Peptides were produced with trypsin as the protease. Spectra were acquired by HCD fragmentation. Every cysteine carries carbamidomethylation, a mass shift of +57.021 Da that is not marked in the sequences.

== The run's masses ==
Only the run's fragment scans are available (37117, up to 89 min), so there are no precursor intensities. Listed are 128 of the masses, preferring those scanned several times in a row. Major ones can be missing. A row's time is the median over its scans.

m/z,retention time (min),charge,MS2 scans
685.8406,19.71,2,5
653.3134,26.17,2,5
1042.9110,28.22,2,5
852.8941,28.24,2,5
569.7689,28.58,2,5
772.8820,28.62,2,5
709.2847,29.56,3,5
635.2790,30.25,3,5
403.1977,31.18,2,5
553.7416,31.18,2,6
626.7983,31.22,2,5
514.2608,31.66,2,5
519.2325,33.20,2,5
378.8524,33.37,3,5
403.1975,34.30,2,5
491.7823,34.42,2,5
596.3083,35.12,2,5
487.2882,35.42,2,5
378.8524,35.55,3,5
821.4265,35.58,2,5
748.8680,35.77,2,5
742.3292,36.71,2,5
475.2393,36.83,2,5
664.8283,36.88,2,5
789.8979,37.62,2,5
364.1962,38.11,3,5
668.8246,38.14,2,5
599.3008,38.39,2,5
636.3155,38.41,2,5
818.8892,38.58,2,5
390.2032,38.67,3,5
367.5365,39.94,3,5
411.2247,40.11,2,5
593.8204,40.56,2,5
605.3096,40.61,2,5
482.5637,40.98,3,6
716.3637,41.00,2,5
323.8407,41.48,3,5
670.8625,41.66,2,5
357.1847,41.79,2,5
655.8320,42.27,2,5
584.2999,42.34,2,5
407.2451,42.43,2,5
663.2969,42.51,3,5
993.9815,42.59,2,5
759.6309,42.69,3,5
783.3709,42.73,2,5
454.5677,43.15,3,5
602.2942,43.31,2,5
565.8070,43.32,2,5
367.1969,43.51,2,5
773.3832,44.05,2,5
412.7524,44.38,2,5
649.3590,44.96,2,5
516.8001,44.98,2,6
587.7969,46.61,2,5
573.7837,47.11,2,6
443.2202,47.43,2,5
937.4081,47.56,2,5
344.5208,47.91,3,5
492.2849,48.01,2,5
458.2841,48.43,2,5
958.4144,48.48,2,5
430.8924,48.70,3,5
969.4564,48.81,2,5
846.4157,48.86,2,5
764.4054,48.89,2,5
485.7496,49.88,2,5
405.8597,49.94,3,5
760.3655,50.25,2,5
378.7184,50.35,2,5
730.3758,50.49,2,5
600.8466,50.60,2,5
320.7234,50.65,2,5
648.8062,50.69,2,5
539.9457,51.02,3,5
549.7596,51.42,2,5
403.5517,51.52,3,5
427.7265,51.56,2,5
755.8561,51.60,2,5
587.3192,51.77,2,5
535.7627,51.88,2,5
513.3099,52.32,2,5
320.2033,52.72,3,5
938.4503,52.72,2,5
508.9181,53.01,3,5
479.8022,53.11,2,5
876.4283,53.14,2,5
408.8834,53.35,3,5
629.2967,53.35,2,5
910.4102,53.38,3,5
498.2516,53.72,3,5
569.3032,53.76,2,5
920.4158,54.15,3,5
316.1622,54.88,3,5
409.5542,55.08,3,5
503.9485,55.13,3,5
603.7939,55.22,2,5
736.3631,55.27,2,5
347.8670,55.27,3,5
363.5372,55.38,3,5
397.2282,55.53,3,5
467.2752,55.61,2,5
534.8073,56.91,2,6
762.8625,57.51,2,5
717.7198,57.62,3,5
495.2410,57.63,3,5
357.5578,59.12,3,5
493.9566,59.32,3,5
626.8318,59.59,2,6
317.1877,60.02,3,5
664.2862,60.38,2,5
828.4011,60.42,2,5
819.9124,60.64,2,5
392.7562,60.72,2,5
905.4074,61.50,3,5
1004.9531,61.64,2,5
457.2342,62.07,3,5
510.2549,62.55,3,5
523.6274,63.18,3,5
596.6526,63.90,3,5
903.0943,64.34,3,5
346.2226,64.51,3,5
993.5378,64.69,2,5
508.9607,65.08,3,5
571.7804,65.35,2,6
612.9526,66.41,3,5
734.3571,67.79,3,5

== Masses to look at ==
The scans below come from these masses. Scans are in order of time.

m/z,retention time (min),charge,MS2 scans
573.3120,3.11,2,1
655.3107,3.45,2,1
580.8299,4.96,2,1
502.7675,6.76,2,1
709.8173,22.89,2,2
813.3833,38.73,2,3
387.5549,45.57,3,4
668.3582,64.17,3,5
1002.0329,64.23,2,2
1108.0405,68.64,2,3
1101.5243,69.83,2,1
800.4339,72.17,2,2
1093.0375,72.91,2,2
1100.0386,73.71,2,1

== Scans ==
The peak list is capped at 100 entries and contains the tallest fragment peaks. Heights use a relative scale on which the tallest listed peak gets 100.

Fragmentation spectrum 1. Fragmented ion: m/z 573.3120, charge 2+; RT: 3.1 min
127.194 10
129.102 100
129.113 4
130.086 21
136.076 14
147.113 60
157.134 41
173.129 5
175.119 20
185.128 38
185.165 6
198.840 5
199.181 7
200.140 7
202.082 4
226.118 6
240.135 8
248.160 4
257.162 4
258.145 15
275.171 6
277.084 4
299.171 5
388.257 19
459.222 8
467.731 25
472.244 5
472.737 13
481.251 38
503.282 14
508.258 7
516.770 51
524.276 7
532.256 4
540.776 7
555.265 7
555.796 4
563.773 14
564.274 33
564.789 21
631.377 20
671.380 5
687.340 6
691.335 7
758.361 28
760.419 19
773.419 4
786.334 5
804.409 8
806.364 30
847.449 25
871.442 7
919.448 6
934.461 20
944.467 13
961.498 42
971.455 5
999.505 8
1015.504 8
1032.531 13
Rank 1: LANSEKDLQK
Reliability: secure
Fragment ions: 129.102 is y1-H2O+, 130.086 is y1-NH3+, 147.113 is y1+, 157.134 is a2+, 185.128 is b2+, 202.082 is internal NS, 257.162 is y2-H2O+, 258.145 is y2-NH3+, 275.171 is y2+, 299.171 is b3+, 388.257 is y3+, 459.222 is internal NSEK, 472.244 is y8-H2O++, 472.737 is y8-NH3++, 481.251 is y8++, 503.282 is y4+, 508.258 is y9-NH3++, 516.770 is y9++, 631.377 is y5+, 758.361 is b7+, 760.419 is y6+, 847.449 is y7+, 944.467 is y8-NH3+, 961.498 is y8+, 999.505 is b9+, 1015.504 is y9-NH3+, 1032.531 is y9+

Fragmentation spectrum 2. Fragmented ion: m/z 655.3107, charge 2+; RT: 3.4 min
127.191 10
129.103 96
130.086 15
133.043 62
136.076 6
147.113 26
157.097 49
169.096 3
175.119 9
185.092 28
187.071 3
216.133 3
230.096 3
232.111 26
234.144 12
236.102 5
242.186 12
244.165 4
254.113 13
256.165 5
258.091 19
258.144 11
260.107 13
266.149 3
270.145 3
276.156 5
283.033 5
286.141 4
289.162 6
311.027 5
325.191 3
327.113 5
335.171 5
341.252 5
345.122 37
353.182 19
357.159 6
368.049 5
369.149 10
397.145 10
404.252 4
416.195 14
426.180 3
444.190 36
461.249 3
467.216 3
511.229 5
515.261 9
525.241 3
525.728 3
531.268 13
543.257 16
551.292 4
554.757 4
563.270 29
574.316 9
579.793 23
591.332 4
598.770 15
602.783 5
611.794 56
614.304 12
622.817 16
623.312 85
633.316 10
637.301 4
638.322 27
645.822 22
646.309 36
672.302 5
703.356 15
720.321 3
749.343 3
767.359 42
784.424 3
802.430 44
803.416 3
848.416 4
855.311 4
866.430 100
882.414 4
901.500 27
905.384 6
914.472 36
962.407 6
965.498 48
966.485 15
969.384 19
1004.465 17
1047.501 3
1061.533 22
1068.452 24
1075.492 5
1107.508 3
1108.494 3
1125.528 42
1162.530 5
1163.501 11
Rank 1: SPCVVESM(ox)KEK
Reliability: secure
Fragment ions: 129.103 is y1-H2O+, 130.086 is y1-NH3+, 133.043 is Imm-C(cam), 147.113 is y1+, 157.097 is a2+, 185.092 is b2+, 230.096 is internal PC-CO, 232.111 is internal CV-CO, 258.091 is internal PC, 258.144 is y2-H2O+, 260.107 is internal CV, 276.156 is y2+, 327.113 is b3-H2O+, 345.122 is b3+, 357.159 is internal PCV, 404.252 is y3+, 416.195 is a4+, 426.180 is b4-H2O+, 444.190 is b4+, 515.261 is a5+, 525.241 is b5-H2O+, 531.268 is y9-CH4SO++, 543.257 is b5+, 551.292 is y4+, 554.757 is y9-NH3++, 563.270 is y9++, 574.316 is y5-CH4SO+, 579.793 is y10-CH4SO++, 602.783 is y10-H2O++, 611.794 is y10++, 623.312 is precursor-CH4SO++, 638.322 is y5+, 646.309 is precursor-H2O++, 672.302 is b6+, 749.343 is y6-H2O+, 767.359 is y6+, 802.430 is y7-CH4SO+, 848.416 is y7-H2O+, 866.430 is y7+, 901.500 is y8-CH4SO+, 965.498 is y8+, 1061.533 is y9-CH4SO+, 1107.508 is y9-H2O+, 1108.494 is y9-NH3+, 1125.528 is y9+, 1163.501 is b10+

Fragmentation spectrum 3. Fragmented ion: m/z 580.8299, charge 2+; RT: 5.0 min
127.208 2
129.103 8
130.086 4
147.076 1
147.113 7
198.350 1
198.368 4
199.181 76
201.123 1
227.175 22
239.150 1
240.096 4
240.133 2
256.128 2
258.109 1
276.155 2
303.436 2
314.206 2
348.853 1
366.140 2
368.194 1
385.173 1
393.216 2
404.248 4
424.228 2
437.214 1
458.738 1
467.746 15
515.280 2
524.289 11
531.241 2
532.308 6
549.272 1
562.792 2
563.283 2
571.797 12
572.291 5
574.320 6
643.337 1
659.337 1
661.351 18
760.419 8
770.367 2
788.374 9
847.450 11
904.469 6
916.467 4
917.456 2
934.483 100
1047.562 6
Rank 1: IISSVEQKEK
Reliability: secure
Fragment ions: 129.103 is y1-H2O+, 130.086 is y1-NH3+, 147.113 is y1+, 199.181 is a2+, 201.123 is internal IS, 227.175 is b2+, 240.096 is internal EQ-H2O, 258.109 is internal EQ, 276.155 is y2+, 314.206 is b3+, 404.248 is y3+, 424.228 is y7++, 458.738 is y8-H2O++, 467.746 is y8++, 515.280 is y4-NH3+, 524.289 is y9++, 532.308 is y4+, 643.337 is y5-H2O+, 661.351 is y5+, 760.419 is y6+, 847.450 is y7+, 916.467 is y8-H2O+, 917.456 is y8-NH3+, 934.483 is y8+, 1047.562 is y9+

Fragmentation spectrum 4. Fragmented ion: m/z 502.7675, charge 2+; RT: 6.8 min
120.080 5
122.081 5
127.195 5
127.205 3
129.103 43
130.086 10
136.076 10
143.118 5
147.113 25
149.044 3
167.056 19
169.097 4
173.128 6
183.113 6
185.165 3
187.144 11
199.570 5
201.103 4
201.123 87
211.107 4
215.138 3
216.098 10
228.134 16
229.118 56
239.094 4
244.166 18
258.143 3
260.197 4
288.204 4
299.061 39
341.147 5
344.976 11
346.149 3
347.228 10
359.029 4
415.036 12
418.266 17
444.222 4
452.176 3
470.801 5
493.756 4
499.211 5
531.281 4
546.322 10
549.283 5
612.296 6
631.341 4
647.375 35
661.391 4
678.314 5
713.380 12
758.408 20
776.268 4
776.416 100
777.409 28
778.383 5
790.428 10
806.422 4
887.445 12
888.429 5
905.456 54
Rank 1: VEETQASIK
Reliability: secure
Fragment ions: 129.103 is y1-H2O+, 130.086 is y1-NH3+, 147.113 is y1+, 201.123 is a2+, 211.107 is b2-H2O+, 229.118 is b2+, 260.197 is y2+, 347.228 is y3+, 418.266 is y4+, 444.222 is y8-H2O++, 493.756 is precursor-H2O++, 546.322 is y5+, 647.375 is y6+, 758.408 is y7-H2O+, 776.416 is y7+, 887.445 is y8-H2O+, 888.429 is y8-NH3+, 905.456 is y8+

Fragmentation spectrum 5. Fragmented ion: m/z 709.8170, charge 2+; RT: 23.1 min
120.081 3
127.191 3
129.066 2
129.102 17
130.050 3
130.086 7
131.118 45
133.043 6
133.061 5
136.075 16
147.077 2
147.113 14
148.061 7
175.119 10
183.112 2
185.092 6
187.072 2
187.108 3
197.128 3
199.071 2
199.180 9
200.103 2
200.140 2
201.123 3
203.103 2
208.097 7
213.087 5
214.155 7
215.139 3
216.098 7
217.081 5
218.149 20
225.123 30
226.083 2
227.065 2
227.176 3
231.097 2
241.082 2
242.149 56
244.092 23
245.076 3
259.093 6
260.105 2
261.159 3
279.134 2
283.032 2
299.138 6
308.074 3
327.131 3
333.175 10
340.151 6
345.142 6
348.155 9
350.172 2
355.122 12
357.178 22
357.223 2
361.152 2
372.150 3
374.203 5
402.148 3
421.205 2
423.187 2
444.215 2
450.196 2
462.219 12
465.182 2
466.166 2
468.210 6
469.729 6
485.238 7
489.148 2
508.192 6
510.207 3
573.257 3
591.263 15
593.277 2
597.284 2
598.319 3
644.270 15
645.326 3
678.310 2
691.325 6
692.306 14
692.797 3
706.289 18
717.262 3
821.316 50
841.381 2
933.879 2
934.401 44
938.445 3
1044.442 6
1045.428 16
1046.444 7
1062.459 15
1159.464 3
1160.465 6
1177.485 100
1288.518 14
Rank 1: LQDQLDDEEDAK
Reliability: secure
Fragment ions: 129.102 is y1-H2O+, 130.086 is y1-NH3+, 147.113 is y1+, 187.072 is internal DA, 200.140 is y2-H2O+, 201.123 is y2-NH3+, 214.155 is a2+, 216.098 is internal QD-CO, 217.081 is internal DE-CO, 218.149 is y2+, 225.123 is b2-NH3+, 227.065 is internal DE-H2O, 231.097 is internal EE-CO, 241.082 is internal EE-H2O, 242.149 is b2+, 244.092 is internal QD, 245.076 is internal DE, 259.093 is internal EE, 333.175 is y3+, 340.151 is b3-NH3+, 357.178 is b3+, 372.150 is internal QDQ, 462.219 is y4+, 468.210 is b4-NH3+, 485.238 is b4+, 489.148 is internal DDEE, 573.257 is y5-H2O+, 591.263 is y5+, 598.319 is b5+, 644.270 is y11-H2O++, 706.289 is y6+, 821.316 is y7+, 934.401 is y8+, 1044.442 is y9-H2O+, 1045.428 is y9-NH3+, 1062.459 is y9+, 1159.464 is y10-H2O+, 1160.465 is y10-NH3+, 1177.485 is y10+, 1288.518 is y11-NH3+

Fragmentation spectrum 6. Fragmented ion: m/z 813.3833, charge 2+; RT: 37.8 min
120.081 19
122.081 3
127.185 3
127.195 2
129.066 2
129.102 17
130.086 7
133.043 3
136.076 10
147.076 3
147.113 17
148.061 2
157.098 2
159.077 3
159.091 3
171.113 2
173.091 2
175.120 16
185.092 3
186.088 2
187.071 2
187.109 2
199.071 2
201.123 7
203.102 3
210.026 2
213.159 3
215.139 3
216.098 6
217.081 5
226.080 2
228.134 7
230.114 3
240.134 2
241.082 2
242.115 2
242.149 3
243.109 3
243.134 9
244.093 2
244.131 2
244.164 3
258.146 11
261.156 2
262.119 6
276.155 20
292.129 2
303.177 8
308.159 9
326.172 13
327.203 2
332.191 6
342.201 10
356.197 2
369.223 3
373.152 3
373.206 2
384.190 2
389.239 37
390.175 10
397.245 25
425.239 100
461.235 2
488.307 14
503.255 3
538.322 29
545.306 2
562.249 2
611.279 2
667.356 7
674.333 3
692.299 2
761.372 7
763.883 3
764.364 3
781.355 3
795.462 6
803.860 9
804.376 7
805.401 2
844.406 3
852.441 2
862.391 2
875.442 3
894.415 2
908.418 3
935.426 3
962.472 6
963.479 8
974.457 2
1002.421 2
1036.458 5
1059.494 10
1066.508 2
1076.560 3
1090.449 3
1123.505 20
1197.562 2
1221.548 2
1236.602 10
Rank 1: FNQLSQM(ox)SELEQR
Reliability: secure
Fragment ions: 120.081 is Imm-F, 175.120 is y1+, 262.119 is b2+, 303.177 is y2+, 373.152 is b3-NH3+, 390.175 is b3+, 503.255 is b4+, 545.306 is y4+, 562.249 is y9++, 674.333 is y5+, 761.372 is y6+, 804.376 is precursor-H2O++, 908.418 is y7+, 1036.458 is y8+, 1123.505 is y9+, 1236.602 is y10+

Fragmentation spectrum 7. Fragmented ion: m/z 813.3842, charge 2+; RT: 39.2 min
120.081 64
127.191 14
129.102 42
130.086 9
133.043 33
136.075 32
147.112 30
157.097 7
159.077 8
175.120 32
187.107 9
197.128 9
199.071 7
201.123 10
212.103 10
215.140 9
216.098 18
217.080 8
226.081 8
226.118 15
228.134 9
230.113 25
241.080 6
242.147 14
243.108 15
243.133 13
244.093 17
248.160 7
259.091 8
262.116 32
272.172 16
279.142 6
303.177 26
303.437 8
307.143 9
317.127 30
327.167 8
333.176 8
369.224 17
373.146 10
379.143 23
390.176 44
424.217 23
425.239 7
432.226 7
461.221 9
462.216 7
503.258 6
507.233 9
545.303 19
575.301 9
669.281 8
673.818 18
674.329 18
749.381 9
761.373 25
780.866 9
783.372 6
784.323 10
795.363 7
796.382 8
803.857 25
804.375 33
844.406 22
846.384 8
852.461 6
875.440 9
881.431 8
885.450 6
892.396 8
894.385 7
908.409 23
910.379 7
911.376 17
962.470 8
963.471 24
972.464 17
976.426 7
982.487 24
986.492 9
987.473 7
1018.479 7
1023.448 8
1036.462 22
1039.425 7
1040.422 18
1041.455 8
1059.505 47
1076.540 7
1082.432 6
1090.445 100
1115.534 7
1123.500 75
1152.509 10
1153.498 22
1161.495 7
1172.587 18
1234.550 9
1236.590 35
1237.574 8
The same precursor as scan 6. The peaks in common include scan 6's y1+, y2+, y4+, y6+, y7+, y8+, y9+ and y10+.
Rank 1: FNQLSQM(ox)SELEQR
Reliability: secure
Fragment ions: 120.081 is Imm-F, 175.120 is y1+, 262.116 is b2+, 303.177 is y2+, 373.146 is b3-NH3+, 390.176 is b3+, 432.226 is y3+, 503.258 is b4+, 545.303 is y4+, 673.818 is y11-H2O++, 761.373 is y6+, 804.375 is precursor-H2O++, 908.409 is y7+, 1018.479 is y8-H2O+, 1036.462 is y8+, 1059.505 is y9-CH4SO+, 1123.500 is y9+, 1172.587 is y10-CH4SO+, 1236.590 is y10+

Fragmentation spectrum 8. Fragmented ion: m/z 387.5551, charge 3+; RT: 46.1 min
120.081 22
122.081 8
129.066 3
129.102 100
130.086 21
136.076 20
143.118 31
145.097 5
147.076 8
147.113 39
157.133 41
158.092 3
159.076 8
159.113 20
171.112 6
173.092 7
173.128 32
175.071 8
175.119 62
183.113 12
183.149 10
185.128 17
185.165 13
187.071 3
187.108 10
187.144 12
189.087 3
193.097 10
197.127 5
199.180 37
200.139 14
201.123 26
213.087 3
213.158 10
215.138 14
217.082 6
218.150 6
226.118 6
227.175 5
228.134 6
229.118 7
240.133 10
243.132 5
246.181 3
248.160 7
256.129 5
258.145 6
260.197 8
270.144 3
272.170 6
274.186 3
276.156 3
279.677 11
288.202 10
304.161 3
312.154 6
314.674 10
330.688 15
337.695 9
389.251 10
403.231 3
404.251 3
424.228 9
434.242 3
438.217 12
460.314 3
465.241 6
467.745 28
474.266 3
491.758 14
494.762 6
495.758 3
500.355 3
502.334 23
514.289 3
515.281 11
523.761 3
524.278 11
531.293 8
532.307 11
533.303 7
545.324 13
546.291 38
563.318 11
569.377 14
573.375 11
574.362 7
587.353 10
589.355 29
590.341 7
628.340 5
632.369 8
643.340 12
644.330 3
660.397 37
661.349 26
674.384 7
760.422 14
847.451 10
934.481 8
The same neutral mass as scan 3, at another charge, but 41 min later. Recurring here: that scan's y3+, y4+, y5+, y6+, y7+, y7++, y8+ and y8++.
Rank 1: IISSVEQKEK
Reliability: secure
Fragment ions: 129.102 is y1-H2O+, 130.086 is y1-NH3+, 147.113 is y1+, 199.180 is a2+, 227.175 is b2+, 258.145 is y2-H2O+, 276.156 is y2+, 404.251 is y3+, 424.228 is y7++, 467.745 is y8++, 515.281 is y4-NH3+, 532.307 is y4+, 643.340 is y5-H2O+, 644.330 is y5-NH3+, 661.349 is y5+, 760.422 is y6+, 847.451 is y7+, 934.481 is y8+

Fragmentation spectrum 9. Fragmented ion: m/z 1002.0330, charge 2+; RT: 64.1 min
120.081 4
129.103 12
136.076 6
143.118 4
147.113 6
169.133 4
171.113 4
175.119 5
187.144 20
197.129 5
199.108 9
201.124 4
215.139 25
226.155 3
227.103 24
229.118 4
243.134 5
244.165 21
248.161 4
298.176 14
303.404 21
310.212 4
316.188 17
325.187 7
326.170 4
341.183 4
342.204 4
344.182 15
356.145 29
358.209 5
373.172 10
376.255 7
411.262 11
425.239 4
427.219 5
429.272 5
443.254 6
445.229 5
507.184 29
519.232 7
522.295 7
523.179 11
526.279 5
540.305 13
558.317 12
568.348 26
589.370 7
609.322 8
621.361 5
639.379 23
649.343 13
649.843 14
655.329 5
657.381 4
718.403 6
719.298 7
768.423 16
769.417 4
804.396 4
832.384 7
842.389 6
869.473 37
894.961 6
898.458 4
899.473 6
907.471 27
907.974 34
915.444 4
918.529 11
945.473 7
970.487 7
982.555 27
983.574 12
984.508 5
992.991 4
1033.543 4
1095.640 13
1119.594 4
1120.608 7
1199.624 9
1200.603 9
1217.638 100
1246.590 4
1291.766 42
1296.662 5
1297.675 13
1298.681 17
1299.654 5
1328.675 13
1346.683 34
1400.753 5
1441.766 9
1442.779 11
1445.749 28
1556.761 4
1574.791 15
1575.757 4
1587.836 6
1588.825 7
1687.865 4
Rank 1: TITLEVEPSDSIENVKTK
Reliability: secure
Fragment ions: 129.103 is y1-H2O+, 147.113 is y1+, 187.144 is a2+, 197.129 is b2-H2O+, 215.139 is b2+, 248.161 is y2+, 298.176 is b3-H2O+, 316.188 is b3+, 326.170 is internal VEP, 342.204 is internal LEV, 344.182 is internal TLE, 376.255 is y3+, 411.262 is b4-H2O+, 429.272 is b4+, 540.305 is b5-H2O+, 558.317 is b5+, 589.370 is y5+, 609.322 is y11++, 639.379 is b6-H2O+, 657.381 is b6+, 718.403 is y6+, 768.423 is b7-H2O+, 894.961 is y16++, 918.529 is y8+, 1033.543 is y9+, 1199.624 is y11-H2O+, 1200.603 is y11-NH3+, 1217.638 is y11+, 1328.675 is y12-H2O+, 1346.683 is y12+, 1445.749 is y13+, 1556.761 is y14-H2O+, 1574.791 is y14+, 1687.865 is y15+

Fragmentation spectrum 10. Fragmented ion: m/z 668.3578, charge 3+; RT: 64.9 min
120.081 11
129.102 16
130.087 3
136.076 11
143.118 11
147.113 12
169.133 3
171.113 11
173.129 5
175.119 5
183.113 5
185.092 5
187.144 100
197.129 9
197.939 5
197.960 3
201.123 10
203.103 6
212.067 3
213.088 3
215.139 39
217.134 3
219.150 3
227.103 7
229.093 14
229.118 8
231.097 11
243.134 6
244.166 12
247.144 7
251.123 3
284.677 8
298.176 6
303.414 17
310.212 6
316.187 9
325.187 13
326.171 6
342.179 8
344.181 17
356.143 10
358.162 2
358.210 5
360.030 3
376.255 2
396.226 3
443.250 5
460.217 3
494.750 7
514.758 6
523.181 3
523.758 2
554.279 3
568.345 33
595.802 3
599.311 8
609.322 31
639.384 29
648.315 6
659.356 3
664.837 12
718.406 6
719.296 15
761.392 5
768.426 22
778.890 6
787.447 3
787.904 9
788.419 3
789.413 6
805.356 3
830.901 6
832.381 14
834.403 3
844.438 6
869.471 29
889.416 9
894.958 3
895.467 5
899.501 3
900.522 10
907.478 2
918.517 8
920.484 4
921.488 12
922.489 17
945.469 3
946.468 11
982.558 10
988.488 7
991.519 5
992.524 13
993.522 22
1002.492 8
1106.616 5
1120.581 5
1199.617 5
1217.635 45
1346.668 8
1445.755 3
The same neutral mass as scan 9, in a different charge state. Shared peaks include that scan's y3+, y6+, y8+, y11+, y11++, y12+, y13+ and y16++.
Rank 1: TITLEVEPSDSIENVKTK
Reliability: secure
Fragment ions: 129.102 is y1-H2O+, 130.087 is y1-NH3+, 147.113 is y1+, 187.144 is a2+, 197.129 is b2-H2O+, 215.139 is b2+, 298.176 is b3-H2O+, 316.187 is b3+, 326.171 is internal VEP, 344.181 is internal TLE, 358.162 is internal EVE, 376.255 is y3+, 443.250 is internal TLEV, 609.322 is y11++, 664.837 is y12-H2O++, 718.406 is y6+, 778.890 is y14-H2O++, 787.904 is y14++, 844.438 is y15++, 894.958 is y16++, 895.467 is y16++ isotope, 900.522 is y8-H2O+, 918.517 is y8+, 1120.581 is y10+, 1199.617 is y11-H2O+, 1217.635 is y11+, 1346.668 is y12+, 1445.755 is y13+

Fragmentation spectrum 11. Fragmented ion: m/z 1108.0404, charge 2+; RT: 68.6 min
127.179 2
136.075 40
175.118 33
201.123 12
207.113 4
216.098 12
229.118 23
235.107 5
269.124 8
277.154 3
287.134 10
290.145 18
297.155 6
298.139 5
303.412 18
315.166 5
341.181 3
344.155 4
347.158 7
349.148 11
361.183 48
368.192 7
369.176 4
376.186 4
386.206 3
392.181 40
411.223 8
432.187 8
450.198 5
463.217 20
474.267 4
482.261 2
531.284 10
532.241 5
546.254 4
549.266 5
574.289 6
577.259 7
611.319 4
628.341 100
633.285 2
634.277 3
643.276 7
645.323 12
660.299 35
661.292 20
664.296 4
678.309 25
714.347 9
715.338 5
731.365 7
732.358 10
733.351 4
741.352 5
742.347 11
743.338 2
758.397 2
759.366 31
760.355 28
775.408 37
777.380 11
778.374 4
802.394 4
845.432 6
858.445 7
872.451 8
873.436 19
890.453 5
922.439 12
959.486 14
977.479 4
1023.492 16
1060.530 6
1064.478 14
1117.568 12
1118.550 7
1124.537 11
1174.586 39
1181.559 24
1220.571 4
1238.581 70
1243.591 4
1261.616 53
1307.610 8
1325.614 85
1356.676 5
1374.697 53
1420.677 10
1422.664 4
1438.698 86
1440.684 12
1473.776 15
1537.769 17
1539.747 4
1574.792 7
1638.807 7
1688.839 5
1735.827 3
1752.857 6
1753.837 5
Rank 1: no confident match

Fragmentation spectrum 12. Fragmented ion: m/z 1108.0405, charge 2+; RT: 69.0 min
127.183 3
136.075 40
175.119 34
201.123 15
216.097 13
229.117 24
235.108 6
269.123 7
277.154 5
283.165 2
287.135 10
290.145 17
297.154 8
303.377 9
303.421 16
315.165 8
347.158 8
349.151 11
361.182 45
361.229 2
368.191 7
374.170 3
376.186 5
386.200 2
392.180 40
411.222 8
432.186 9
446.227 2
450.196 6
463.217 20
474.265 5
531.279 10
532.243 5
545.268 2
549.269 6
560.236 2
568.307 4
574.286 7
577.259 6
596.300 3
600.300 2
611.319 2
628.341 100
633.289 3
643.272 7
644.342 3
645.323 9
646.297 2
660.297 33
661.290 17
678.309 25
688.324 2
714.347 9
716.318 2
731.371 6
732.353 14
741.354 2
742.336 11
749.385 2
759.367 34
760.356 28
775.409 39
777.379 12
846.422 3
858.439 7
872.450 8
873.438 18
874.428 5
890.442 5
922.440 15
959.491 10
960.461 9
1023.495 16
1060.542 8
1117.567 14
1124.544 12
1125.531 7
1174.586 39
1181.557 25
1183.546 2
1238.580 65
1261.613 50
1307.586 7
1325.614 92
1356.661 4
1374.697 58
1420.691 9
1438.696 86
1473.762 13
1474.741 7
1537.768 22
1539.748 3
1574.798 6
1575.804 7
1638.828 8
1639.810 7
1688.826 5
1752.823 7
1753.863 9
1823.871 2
Rank 1: unknown

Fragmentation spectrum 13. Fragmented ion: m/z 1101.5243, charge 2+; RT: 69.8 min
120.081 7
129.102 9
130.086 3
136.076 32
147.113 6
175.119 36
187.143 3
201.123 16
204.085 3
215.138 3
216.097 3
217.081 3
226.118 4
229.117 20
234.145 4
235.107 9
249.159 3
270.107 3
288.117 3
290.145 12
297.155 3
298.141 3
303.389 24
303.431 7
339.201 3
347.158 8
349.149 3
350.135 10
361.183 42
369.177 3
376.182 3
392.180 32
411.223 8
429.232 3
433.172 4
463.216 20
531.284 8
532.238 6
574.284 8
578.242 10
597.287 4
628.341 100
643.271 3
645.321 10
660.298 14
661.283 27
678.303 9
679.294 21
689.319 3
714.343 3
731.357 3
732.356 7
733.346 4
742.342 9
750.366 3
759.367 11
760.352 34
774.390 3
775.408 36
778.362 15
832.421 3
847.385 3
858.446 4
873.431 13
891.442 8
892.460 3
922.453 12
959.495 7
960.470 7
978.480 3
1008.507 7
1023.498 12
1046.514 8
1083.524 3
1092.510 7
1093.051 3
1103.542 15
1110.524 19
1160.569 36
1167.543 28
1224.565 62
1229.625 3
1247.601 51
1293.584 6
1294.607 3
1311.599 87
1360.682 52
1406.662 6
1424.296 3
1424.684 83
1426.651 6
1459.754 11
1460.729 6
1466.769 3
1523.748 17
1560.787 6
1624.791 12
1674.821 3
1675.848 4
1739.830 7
Rank 1: DLYAN(deam)TVLSGGSTM(ox)FPGIADR
Reliability: secure
Fragment ions: 120.081 is Imm-F, 136.076 is Imm-Y, 175.119 is y1+, 201.123 is a2+, 217.081 is internal N(deam)T, 229.117 is b2+, 235.107 is internal YA, 270.107 is internal AN(deam)T-H2O, 288.117 is internal AN(deam)T, 290.145 is y2+, 339.201 is internal PGIA, 350.135 is internal YAN(deam), 361.183 is y3+, 392.180 is b3+, 429.232 is internal N(deam)TVL, 463.216 is b4+, 531.284 is y5+, 578.242 is b5+, 628.341 is y6+, 661.283 is b6-H2O+, 679.294 is b6+, 750.366 is a7+, 760.352 is b7-H2O+, 775.408 is y7+, 778.362 is b7+, 858.446 is y8-CH4SO+, 873.431 is b8-H2O+, 891.442 is b8+, 922.453 is y8+, 959.495 is y9-CH4SO+, 960.470 is b9-H2O+, 978.480 is b9+, 1023.498 is y9+, 1092.510 is b11+, 1103.542 is y11-CH4SO+, 1110.524 is y10+, 1160.569 is y12-CH4SO+, 1167.543 is y11+, 1224.565 is y12+, 1247.601 is y13-CH4SO+, 1293.584 is y13-H2O+, 1311.599 is y13+, 1360.682 is y14-CH4SO+, 1406.662 is y14-H2O+, 1424.684 is y14+, 1459.754 is y15-CH4SO+, 1523.748 is y15+, 1624.791 is y16+, 1739.830 is y17+

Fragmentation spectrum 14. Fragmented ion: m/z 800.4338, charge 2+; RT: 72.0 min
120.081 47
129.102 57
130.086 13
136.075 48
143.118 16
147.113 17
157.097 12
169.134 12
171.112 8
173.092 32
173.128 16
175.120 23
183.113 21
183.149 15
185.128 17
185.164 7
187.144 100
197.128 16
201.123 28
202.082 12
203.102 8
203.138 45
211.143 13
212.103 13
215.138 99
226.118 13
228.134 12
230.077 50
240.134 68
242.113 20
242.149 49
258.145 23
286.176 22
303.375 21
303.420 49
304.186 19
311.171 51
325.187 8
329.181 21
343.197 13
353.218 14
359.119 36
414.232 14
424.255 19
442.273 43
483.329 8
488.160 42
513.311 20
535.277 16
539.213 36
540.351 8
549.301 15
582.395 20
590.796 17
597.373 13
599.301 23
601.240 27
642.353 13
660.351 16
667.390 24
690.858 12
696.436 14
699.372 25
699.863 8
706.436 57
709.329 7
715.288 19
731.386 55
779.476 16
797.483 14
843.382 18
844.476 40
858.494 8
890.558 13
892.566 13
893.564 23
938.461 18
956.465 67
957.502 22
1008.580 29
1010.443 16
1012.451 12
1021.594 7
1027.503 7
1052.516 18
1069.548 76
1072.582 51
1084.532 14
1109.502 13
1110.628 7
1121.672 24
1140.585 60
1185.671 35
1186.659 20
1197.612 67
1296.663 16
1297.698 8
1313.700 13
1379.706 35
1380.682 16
Rank 1: NDEELNKLLAGVTIA
Reliability: secure
Fragment ions: 185.128 is y2-H2O+, 202.082 is a2+, 203.138 is y2+, 228.134 is internal AGV, 230.077 is b2+, 240.134 is internal GVT-H2O, 242.149 is internal LAG, 258.145 is internal GVT, 286.176 is y3-H2O+, 304.186 is y3+, 329.181 is internal AGVT, 359.119 is b3+, 488.160 is b4+, 535.277 is b9++, 590.796 is b11-NH3++, 599.301 is b11++, 601.240 is b5+, 690.858 is b13-NH3++, 715.288 is b6+, 843.382 is b7+, 938.461 is b8-H2O+, 956.465 is b8+, 1052.516 is b9-NH3+, 1069.548 is b9+, 1140.585 is b10+, 1197.612 is b11+, 1296.663 is b12+, 1379.706 is b13-H2O+

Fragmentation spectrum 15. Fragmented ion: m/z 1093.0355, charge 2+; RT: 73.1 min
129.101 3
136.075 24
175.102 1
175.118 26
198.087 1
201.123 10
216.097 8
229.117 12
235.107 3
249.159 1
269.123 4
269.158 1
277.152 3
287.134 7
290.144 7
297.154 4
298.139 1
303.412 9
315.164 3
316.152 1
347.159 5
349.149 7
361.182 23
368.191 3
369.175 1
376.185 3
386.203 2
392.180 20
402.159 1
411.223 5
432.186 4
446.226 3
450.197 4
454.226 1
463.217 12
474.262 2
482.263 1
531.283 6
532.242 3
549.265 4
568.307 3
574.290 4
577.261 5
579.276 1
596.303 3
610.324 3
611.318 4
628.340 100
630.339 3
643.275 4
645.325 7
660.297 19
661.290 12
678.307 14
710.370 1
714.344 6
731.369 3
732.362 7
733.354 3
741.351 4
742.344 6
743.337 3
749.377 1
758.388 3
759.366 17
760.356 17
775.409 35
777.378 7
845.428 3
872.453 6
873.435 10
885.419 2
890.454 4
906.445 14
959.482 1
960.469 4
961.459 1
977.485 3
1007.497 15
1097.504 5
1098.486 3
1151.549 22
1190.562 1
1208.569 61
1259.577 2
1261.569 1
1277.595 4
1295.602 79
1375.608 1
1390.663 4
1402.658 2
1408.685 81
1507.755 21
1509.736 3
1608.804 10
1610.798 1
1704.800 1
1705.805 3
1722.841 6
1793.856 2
Compared with scan 13, the neutral mass is about 16.98 Da lighter. Recurring here: that scan's b3+, b4+, y1+, y2+, y3+, y5+, y6+ and y7+. Moved by the same mass: scan 13's y17+ to 1722.841.
Rank 1: DLYANTVLSGGSTMFPGIADR
Reliability: secure
Fragment ions: 136.075 is Imm-Y, 175.118 is y1+, 198.087 is internal NT-H2O, 201.123 is a2+, 216.097 is internal NT, 229.117 is b2+, 235.107 is internal YA, 249.159 is internal LY-CO, 269.123 is internal ANT-H2O, 277.152 is internal LY, 287.134 is internal ANT, 290.144 is y2+, 297.154 is internal NTV-H2O, 315.164 is internal NTV, 349.149 is internal YAN, 361.182 is y3+, 386.203 is internal ANTV, 392.180 is b3+, 450.197 is internal YANT, 454.226 is internal PGIAD, 463.217 is b4+, 474.262 is y4+, 531.283 is y5+, 549.265 is a5+, 577.261 is b5+, 610.324 is y6-H2O+, 611.318 is y6-NH3+, 628.340 is y6+, 660.297 is b6-H2O+, 678.307 is b6+, 749.377 is a7+, 758.388 is y7-NH3+, 759.366 is b7-H2O+, 760.356 is b7-NH3+, 775.409 is y7+, 777.378 is b7+, 872.453 is b8-H2O+, 873.435 is b8-NH3+, 890.454 is b8+, 906.445 is y8+, 959.482 is b9-H2O+, 960.469 is b9-NH3+, 977.485 is b9+, 1007.497 is y9+, 1151.549 is y11+, 1190.562 is y12-H2O+, 1208.569 is y12+, 1277.595 is y13-H2O+, 1295.602 is y13+, 1390.663 is y14-H2O+, 1408.685 is y14+, 1507.755 is y15+, 1608.804 is y16+, 1705.805 is y17-NH3+, 1722.841 is y17+

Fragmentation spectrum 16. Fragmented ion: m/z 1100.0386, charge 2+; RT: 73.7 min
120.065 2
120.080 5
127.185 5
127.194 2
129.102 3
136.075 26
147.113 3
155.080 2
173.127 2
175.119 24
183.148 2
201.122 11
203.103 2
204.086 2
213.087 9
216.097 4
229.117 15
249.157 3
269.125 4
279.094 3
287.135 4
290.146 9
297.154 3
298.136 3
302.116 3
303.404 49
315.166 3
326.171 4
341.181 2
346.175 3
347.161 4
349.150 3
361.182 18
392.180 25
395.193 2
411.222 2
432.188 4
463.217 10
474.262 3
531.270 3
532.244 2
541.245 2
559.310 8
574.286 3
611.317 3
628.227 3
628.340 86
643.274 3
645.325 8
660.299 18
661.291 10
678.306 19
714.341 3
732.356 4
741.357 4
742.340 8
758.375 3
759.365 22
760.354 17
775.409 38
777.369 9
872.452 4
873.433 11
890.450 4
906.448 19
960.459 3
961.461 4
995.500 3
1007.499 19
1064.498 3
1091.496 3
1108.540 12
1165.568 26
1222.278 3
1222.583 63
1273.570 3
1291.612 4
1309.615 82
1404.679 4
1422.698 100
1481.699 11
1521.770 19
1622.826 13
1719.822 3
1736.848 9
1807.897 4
Rank 1: none found

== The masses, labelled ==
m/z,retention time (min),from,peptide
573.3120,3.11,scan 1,LANSEKDLQK
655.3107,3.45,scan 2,SPCVVESM(ox)KEK
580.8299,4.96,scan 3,IISSVEQKEK
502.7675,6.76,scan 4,VEETQASIK
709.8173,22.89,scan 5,LQDQLDDEEDAK
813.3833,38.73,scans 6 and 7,FNQLSQM(ox)SELEQR
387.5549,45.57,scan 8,IISSVEQKEK
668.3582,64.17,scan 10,TITLEVEPSDSIENVKTK
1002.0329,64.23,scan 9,TITLEVEPSDSIENVKTK
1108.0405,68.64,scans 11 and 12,unlabelled
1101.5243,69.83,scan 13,DLYAN(deam)TVLSGGSTM(ox)FPGIADR
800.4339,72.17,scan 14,NDEELNKLLAGVTIA
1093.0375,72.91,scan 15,DLYANTVLSGGSTMFPGIADR
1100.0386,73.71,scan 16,unlabelled